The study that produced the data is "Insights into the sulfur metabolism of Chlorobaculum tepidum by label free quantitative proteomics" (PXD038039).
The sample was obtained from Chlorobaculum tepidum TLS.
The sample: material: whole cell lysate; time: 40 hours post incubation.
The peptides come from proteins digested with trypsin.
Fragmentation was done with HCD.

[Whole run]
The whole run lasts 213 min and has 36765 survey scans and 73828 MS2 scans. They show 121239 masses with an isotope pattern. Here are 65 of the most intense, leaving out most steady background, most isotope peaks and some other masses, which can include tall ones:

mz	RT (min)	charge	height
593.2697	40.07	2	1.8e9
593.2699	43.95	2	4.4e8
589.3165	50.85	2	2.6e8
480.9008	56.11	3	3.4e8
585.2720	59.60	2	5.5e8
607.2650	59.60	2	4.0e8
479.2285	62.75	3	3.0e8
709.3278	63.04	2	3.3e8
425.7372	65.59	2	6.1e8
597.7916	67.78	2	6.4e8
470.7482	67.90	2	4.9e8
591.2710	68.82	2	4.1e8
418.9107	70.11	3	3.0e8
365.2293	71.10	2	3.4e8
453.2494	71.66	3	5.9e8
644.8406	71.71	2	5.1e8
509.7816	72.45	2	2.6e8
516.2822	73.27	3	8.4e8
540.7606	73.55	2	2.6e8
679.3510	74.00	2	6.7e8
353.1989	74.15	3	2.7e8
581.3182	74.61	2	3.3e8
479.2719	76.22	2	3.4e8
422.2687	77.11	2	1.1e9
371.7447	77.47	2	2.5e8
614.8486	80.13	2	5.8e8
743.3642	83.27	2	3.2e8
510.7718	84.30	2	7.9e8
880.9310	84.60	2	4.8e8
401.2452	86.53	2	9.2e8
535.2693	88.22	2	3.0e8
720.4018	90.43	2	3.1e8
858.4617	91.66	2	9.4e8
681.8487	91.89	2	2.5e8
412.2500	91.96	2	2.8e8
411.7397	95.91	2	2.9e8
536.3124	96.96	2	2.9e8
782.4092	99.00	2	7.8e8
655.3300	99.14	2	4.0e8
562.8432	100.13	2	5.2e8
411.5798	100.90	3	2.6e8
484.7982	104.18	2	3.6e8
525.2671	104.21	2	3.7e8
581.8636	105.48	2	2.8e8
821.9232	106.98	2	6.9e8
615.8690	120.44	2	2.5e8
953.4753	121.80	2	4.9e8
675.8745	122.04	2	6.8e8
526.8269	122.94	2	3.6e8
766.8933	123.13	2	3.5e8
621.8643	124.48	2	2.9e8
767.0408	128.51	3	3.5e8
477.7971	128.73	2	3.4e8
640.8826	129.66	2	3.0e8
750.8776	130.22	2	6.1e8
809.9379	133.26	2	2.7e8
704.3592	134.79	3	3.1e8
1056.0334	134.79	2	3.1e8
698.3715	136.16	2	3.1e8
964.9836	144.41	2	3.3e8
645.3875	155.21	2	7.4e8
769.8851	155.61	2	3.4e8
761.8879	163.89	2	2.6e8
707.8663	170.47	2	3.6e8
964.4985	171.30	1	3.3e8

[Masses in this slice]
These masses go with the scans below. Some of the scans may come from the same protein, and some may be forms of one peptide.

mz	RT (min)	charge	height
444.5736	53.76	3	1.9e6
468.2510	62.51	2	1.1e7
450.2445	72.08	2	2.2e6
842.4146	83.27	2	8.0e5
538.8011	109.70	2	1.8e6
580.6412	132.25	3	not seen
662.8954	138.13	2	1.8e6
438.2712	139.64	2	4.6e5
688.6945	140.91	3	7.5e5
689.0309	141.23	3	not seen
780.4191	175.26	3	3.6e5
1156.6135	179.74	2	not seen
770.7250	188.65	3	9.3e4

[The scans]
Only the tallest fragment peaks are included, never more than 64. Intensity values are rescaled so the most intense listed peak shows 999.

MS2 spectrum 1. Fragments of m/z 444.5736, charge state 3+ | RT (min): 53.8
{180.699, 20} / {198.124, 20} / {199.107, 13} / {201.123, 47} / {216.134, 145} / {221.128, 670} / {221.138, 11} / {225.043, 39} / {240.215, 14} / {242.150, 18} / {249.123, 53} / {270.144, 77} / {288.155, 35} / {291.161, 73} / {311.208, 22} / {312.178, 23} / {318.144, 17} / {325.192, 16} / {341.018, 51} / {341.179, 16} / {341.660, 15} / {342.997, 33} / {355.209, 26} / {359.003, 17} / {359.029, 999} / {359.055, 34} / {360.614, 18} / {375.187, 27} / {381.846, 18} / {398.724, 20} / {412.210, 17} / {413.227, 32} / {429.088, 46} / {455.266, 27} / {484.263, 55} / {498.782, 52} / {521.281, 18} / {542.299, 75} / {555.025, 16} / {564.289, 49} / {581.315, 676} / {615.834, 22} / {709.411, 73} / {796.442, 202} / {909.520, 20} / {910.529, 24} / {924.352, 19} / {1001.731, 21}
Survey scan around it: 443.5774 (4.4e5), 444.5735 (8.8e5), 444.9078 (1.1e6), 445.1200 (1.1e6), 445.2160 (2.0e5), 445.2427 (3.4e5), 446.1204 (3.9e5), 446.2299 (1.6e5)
What each peak is:
m/z 312.18: y2+
m/z 413.23: y3+
m/z 484.26: y4+
m/z 581.32: y5+
m/z 291.16: y5++
m/z 709.41: y6+
m/z 355.21: y6++
m/z 796.44: y7+
m/z 398.72: y7++
m/z 909.52: y8+
m/z 455.27: y8++
m/z 498.78: y9++
m/z 542.30: y10++
m/z 615.83: y11++
m/z 249.12: b2+
m/z 564.29: y5-NH3+
m/z 318.14: b3-H2O+
m/z 221.13: a2+
m/z 198.12: int. SK-H2O
m/z 201.12: int. SL
m/z 216.13: int. SK
m/z 270.14: int. PAT
m/z 288.16: int. SSL
m/z 375.19: int. SSLS
Proposed peptide: TFSSLSKPATHR
Estimated confidence: high
From: Fumarylacetoacetate hydrolase family protein (CT1043, Q8KDK4)

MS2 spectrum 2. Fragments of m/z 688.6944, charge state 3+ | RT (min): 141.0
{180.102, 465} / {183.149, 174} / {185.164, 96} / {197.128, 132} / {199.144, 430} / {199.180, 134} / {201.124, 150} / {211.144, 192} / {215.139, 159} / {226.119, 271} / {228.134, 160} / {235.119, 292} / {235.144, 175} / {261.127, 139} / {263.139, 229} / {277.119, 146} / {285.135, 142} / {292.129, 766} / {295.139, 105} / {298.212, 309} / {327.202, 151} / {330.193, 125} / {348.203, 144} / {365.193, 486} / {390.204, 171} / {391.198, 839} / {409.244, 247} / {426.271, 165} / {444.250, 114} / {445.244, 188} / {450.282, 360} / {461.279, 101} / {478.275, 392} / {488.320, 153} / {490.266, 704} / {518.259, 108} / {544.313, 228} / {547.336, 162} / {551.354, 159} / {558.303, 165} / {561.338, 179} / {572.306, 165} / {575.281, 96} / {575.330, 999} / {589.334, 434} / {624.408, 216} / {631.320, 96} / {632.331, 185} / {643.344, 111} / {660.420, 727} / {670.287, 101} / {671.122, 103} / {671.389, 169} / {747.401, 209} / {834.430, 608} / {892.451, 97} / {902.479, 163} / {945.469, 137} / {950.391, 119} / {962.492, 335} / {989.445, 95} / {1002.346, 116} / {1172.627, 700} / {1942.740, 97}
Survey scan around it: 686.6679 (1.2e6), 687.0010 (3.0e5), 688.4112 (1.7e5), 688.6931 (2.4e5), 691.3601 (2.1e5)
What each peak is:
m/z 488.32: y4+
m/z 747.40: y7+
m/z 834.43: y8+
m/z 962.49: y9+
m/z 1172.63: y11+
m/z 902.48: y16++
m/z 261.13: b2+
m/z 892.45: b7+
m/z 197.13: b2-CH4SO+
Proposed peptide: IM[Oxidation]PHFHLPLQSGSDTVLR
Estimated confidence: fairly high
From: MiaB-like tRNA modifying enzyme (CT0291.1, Q4W554)

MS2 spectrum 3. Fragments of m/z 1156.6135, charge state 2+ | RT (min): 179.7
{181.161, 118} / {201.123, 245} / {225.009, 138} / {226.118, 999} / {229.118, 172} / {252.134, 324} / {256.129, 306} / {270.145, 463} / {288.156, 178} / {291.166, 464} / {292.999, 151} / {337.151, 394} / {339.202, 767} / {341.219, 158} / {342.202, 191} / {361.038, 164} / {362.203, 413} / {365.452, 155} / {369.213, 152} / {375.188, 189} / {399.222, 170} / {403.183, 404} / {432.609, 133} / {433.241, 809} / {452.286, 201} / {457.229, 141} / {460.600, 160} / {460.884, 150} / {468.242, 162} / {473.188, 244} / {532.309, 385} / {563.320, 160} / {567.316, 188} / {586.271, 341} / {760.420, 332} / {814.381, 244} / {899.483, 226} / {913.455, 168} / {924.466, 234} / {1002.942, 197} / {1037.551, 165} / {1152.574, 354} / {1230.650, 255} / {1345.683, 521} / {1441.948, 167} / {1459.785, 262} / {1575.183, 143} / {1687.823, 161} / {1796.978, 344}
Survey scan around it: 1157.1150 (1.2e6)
What each peak is:
m/z 291.17: y3+
m/z 362.20: y4+
m/z 433.24: y5+
m/z 532.31: y6+
m/z 760.42: y8+
m/z 1230.65: y12+
m/z 1345.68: y13+
m/z 1796.98: y17+
m/z 201.12: b2+
m/z 288.16: b3+
m/z 270.15: b3-H2O+
m/z 369.21: b4-H2O+
m/z 339.20: int. PQL
m/z 342.20: int. LLD
m/z 399.22: int. DIVA
m/z 403.18: int. SSVE
m/z 452.29: int. PQLL
m/z 457.23: int. LLDD
m/z 468.24: int. EPQL
m/z 473.19: int. LDDE
m/z 567.32: int. PQLLD
Proposed peptide: ISSVEPQLLDDELIDIVAASGK
Estimated confidence: fairly high
From: MiaB-like tRNA modifying enzyme (CT0291.1, Q4W554)

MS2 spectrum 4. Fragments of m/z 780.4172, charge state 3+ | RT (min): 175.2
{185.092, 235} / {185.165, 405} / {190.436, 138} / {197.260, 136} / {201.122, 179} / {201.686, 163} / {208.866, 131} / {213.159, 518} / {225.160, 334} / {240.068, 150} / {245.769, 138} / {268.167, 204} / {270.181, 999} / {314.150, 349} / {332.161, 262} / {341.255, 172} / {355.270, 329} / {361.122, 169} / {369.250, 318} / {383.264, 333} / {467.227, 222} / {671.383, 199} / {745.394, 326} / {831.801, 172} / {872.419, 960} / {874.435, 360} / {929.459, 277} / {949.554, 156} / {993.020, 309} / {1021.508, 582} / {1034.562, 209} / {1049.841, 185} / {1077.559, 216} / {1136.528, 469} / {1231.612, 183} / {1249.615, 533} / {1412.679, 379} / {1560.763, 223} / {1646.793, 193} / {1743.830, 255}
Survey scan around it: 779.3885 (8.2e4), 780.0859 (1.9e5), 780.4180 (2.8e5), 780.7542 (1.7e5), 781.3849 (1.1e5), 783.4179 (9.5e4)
What each peak is: no assignments
Proposed peptide: unknown
A peptide near this m/z would explain some peaks: IGVIVLPSFYLDFEGERQQK (3+), giving b3+ 270.18, b4+ 383.26, y6+ 745.39, y7+ 874.44, y8+ 1021.51, y9+ 1136.53, y10+ 1249.62, y11+ 1412.68, y14+ 1743.83

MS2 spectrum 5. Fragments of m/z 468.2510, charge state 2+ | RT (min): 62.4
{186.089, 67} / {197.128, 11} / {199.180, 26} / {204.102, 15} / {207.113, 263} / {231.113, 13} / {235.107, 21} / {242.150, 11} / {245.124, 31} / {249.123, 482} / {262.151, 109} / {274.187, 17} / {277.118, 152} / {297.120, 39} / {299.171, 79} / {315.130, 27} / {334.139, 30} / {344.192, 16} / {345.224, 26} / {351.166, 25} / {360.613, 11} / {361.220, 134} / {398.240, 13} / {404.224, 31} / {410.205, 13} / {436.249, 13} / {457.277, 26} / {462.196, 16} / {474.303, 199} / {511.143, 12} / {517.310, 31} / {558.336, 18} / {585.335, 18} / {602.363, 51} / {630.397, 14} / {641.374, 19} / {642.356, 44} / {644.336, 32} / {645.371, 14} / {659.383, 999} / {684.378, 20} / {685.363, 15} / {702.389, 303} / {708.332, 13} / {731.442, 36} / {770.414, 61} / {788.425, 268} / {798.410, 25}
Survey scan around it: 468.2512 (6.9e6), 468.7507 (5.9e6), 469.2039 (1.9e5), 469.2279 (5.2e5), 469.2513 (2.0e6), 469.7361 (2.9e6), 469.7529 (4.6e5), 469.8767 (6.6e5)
What each peak is:
m/z 262.15: y2+
m/z 361.22: y3+
m/z 474.30: y4+
m/z 602.36: y5+
m/z 659.38: y6+
m/z 788.43: y7+
m/z 277.12: b2+
m/z 334.14: b3+
m/z 462.20: b4+
m/z 245.12: y2-NH3+
m/z 344.19: y3-NH3+
m/z 457.28: y4-NH3+
m/z 585.34: y5-NH3+
m/z 641.37: y6-H2O+
m/z 642.36: y6-NH3+
m/z 770.41: y7-H2O+
m/z 249.12: a2+
m/z 186.09: int. GQ
m/z 242.15: int. QL
m/z 297.12: int. EGQ-H2O
m/z 299.17: int. GQL
m/z 315.13: int. EGQ
m/z 398.24: int. GQLV
Proposed peptide: FEGQLVSR
Estimated confidence: high
From: Fumarylacetoacetate hydrolase family protein (CT1043, Q8KDK4)
Apparently also in the isolation window: SFGSNVAVR (2+), giving b2+ 235.11, y2+ 274.19, y3+ 345.22, y5+ 558.34, y6+ 645.37, y7+ 702.39

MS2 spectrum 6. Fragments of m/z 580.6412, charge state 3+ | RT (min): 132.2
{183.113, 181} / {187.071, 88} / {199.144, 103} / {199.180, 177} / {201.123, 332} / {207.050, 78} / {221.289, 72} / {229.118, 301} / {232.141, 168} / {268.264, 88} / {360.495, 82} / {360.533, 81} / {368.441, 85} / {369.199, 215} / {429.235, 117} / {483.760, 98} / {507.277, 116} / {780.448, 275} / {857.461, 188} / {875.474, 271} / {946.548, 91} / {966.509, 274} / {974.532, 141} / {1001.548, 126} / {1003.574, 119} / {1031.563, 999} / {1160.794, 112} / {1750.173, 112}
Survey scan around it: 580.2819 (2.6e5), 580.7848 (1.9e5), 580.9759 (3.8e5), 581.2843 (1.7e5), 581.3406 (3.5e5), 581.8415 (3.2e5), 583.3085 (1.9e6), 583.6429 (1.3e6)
What each peak is:
m/z 232.14: y2+
m/z 369.20: y3+
m/z 780.45: y7+
m/z 966.51: y9+
m/z 483.76: y9++
m/z 229.12: b2+
m/z 201.12: a2+
Proposed peptide: EVIIDGFGEGLQLHGR
Estimated confidence: fairly high
From: MiaB-like tRNA modifying enzyme (CT0291.1, Q4W554)

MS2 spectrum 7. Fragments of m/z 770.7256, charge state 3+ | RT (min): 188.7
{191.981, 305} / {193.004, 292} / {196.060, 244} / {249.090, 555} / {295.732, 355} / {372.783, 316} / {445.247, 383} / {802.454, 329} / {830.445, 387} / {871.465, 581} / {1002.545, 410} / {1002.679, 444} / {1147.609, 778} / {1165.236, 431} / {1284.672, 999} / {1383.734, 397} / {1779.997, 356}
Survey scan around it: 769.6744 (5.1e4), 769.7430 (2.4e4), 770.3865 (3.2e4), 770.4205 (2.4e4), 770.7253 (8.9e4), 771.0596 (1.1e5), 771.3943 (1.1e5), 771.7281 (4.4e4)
What each peak is:
m/z 871.47: y7+
m/z 1147.61: y9+
m/z 1284.67: y10+
m/z 1383.73: y11+
m/z 830.45: y13++
m/z 249.09: b2+
Proposed peptide: M[Oxidation]TFSPAYLVHYLSYIYGLR
Estimated confidence: fairly high
From: Fumarylacetoacetate hydrolase family protein (CT1043, Q8KDK4)

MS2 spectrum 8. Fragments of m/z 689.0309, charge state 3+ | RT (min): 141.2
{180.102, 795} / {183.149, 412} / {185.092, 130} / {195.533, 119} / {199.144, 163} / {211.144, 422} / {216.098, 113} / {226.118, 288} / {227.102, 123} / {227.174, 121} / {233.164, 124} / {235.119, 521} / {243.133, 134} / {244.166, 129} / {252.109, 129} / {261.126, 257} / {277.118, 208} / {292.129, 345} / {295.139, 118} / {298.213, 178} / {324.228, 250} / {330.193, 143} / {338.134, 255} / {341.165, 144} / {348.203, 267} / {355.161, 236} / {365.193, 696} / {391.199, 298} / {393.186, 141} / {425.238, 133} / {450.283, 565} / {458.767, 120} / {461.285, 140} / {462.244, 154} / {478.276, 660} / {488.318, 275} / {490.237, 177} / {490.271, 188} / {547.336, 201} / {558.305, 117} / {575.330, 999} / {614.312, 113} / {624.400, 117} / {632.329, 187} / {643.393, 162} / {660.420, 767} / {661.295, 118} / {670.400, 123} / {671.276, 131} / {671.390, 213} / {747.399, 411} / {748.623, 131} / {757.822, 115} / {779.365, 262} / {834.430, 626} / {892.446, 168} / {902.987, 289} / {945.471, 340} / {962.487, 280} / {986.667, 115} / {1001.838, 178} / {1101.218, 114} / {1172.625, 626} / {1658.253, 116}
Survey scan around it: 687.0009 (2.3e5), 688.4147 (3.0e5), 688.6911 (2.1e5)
What each peak is:
m/z 488.32: y4+
m/z 747.40: y7+
m/z 834.43: y8+
m/z 962.49: y9+
m/z 1172.63: y11+
m/z 261.13: b2+
m/z 779.37: b6+
m/z 892.45: b7+
m/z 365.19: y7-H2O++
m/z 324.23: int. LPL
m/z 348.20: int. HLP
m/z 461.29: int. HLPL
m/z 632.33: int. PHFHL
Proposed peptide: IM[Oxidation]PHFHLPLQSGSDTVLR picked at isotope +1
Estimated confidence: fairly high
From: MiaB-like tRNA modifying enzyme (CT0291.1, Q4W554)

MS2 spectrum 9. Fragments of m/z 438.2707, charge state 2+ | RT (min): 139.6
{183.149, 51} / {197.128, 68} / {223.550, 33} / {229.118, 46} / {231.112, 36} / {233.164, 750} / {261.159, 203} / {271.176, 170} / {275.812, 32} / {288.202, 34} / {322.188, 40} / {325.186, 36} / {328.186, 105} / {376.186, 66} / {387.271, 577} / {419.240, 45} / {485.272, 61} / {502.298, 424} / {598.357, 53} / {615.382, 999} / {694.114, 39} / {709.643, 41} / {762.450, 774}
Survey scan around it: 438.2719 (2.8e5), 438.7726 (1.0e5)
What each peak is:
m/z 288.20: y2+
m/z 387.27: y3+
m/z 502.30: y4+
m/z 615.38: y5+
m/z 762.45: y6+
m/z 261.16: b2+
m/z 271.18: y2-NH3+
m/z 485.27: y4-NH3+
m/z 598.36: y5-NH3+
m/z 233.16: a2+
m/z 229.12: int. LD
m/z 328.19: int. LDV
m/z 376.19: int. FLD
Proposed peptide: IFLDVLR
Estimated confidence: high
From: Damage-inducible protein DinB (CT1840, Q8KBE7)

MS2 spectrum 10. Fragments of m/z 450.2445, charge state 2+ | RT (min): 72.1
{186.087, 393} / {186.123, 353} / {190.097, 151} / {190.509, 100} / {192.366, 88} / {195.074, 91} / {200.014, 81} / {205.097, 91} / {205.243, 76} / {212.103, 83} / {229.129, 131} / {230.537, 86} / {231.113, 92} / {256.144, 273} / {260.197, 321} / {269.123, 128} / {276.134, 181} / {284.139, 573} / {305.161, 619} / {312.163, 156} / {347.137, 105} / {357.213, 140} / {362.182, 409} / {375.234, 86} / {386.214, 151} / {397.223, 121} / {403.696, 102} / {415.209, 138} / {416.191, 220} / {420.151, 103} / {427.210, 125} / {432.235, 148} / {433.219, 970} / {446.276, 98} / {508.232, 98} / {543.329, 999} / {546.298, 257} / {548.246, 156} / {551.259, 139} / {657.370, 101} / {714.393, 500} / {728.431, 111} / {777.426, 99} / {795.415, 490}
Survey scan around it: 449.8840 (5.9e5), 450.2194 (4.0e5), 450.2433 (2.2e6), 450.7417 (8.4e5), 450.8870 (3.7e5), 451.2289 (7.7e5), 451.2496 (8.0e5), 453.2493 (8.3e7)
What each peak is:
m/z 260.20: y2+
m/z 446.28: y3+
m/z 543.33: y4+
m/z 657.37: y5+
m/z 714.39: y6+
m/z 186.09: b2+
m/z 269.12: int. GNP
m/z 397.22: int. PWL
Proposed peptide: NAGNPWLK
Estimated confidence: fairly high
From: Fumarylacetoacetate hydrolase family protein (CT1043, Q8KDK4)

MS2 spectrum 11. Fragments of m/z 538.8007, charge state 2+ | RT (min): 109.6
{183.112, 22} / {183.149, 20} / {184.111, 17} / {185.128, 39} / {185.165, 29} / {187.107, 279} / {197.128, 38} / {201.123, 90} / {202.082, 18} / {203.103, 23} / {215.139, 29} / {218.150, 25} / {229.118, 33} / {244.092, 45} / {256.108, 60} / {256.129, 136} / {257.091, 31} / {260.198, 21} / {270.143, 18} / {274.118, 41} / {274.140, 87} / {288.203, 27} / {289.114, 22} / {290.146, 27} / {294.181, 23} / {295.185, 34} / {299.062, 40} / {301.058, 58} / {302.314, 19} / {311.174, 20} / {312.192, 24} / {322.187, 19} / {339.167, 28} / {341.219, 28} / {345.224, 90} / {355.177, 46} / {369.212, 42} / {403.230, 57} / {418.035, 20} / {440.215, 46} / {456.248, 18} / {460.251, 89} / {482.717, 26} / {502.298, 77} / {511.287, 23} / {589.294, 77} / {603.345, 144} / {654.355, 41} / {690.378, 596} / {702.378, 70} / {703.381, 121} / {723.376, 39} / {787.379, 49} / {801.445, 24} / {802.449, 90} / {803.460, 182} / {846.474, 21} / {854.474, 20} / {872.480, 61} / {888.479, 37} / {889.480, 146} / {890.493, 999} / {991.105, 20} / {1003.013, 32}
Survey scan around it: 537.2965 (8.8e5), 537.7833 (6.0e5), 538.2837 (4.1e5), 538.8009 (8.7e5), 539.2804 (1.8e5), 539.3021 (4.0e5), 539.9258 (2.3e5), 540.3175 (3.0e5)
What each peak is:
m/z 290.15: y2+
m/z 403.23: y3+
m/z 502.30: y4+
m/z 603.35: y5+
m/z 690.38: y6+
m/z 803.46: y7+
m/z 890.49: y8+
m/z 187.11: b2+
m/z 274.14: b3+
m/z 872.48: y8-H2O+
m/z 256.13: b3-H2O+
m/z 369.21: b4-H2O+
m/z 456.25: b5-H2O+
m/z 183.11: int. SL-H2O
m/z 201.12: int. SL
m/z 229.12: int. LD
Proposed peptide: SVSLSTVLDR
Estimated confidence: high
From: MiaB-like tRNA modifying enzyme (CT0291.1, Q4W554)

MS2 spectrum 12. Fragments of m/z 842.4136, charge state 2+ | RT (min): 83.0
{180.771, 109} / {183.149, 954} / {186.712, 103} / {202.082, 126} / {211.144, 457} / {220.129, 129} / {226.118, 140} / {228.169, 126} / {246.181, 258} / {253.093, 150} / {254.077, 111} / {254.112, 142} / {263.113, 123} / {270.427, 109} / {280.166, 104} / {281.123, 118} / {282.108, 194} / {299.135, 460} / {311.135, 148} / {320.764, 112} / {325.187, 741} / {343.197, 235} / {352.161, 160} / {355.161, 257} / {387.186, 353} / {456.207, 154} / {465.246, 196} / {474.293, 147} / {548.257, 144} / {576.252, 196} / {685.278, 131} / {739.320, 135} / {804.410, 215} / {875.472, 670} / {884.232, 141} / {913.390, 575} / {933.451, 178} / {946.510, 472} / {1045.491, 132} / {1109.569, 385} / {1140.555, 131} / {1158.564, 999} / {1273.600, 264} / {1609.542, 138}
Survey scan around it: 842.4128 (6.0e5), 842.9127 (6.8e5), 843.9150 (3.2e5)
What each peak is:
m/z 246.18: y2+
m/z 474.29: y4+
m/z 804.41: y7+
m/z 933.45: y8+
m/z 1158.56: y10+
m/z 202.08: b2+
m/z 299.14: b3+
m/z 228.17: y2-H2O+
m/z 343.20: y3-H2O+
m/z 1140.56: y10-H2O+
m/z 281.12: b3-H2O+
m/z 282.11: b3-NH3+
m/z 325.19: int. PIN
m/z 355.16: int. PQE
m/z 456.21: int. PQET
m/z 685.28: int. PQETND
Proposed peptide: NSPINPQETNDLDVK
Estimated confidence: high
From: Damage-inducible protein DinB (CT1840, Q8KBE7)

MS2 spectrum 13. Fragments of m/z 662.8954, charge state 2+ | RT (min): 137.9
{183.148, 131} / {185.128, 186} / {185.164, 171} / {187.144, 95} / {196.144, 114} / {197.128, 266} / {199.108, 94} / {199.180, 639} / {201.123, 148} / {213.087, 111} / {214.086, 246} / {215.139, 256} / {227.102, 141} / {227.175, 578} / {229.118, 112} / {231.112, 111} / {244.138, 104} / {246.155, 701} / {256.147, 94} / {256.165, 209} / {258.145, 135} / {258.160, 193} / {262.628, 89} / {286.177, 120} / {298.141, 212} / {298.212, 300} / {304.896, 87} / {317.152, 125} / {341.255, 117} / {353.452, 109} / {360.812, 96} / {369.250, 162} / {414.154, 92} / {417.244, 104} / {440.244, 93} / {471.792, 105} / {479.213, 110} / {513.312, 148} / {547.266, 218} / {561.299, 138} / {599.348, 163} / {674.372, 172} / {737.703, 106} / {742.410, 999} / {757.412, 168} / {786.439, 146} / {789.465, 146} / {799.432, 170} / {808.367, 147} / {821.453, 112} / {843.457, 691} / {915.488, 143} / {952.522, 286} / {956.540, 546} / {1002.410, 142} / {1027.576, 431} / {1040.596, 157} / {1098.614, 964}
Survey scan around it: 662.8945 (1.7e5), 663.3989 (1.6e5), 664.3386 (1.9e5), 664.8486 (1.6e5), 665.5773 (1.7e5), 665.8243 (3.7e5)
What each peak is:
m/z 417.24: y3+
m/z 742.41: y6+
m/z 843.46: y7+
m/z 956.54: y8+
m/z 1027.58: y9+
m/z 1098.61: y10+
m/z 227.18: b2+
m/z 298.21: b3+
m/z 369.25: b4+
m/z 199.18: a2+
m/z 341.26: a4+
m/z 185.13: int. LA
m/z 187.14: int. LT-CO
m/z 197.13: int. PV
m/z 199.11: int. TP
m/z 201.12: int. VE-CO
m/z 215.14: int. LT
m/z 229.12: int. VE
m/z 256.17: int. LAA
m/z 286.18: int. ALT
Proposed peptide: LLAALTPVELER
Estimated confidence: high
From: Damage-inducible protein DinB (CT1840, Q8KBE7)

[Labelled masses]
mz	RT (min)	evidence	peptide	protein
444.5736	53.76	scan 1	TFSSLSKPATHR	Fumarylacetoacetate hydrolase family protein (Q8KDK4)
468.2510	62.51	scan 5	FEGQLVSR	Fumarylacetoacetate hydrolase family protein (Q8KDK4)
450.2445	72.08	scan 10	NAGNPWLK	Fumarylacetoacetate hydrolase family protein (Q8KDK4)
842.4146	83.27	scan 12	NSPINPQETNDLDVK	Damage-inducible protein DinB (Q8KBE7)
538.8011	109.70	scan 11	SVSLSTVLDR	MiaB-like tRNA modifying enzyme (Q4W554)
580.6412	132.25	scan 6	EVIIDGFGEGLQLHGR	MiaB-like tRNA modifying enzyme (Q4W554)
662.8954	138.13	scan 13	LLAALTPVELER	Damage-inducible protein DinB (Q8KBE7)
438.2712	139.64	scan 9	IFLDVLR	Damage-inducible protein DinB (Q8KBE7)
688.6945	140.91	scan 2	IM[Oxidation]PHFHLPLQSGSDTVLR	MiaB-like tRNA modifying enzyme (Q4W554)
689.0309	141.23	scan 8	IM[Oxidation]PHFHLPLQSGSDTVLR picked at isotope +1	MiaB-like tRNA modifying enzyme (Q4W554)
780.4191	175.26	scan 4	unassigned	-
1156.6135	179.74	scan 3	ISSVEPQLLDDELIDIVAASGK	MiaB-like tRNA modifying enzyme (Q4W554)
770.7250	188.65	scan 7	M[Oxidation]TFSPAYLVHYLSYIYGLR	Fumarylacetoacetate hydrolase family protein (Q8KDK4)

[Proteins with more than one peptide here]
- Scans 1, 5, 7 and 10: 4 peptides of Fumarylacetoacetate hydrolase family protein (CT1043, Q8KDK4). These scans cover residues 3-14, 67-74, 122-129 and 173-191 of its 237 residues.
- Scans 2, 3, 6, 8 and 11: 4 peptides of MiaB-like tRNA modifying enzyme (CT0291.1, Q4W554). These scans cover residues 177-186, 232-271 and 428-443 of its 446 residues.
- Scans 9, 12 and 13: 3 peptides of Damage-inducible protein DinB (CT1840, Q8KBE7). These scans cover residues 50-71 and 87-98 of its 172 residues.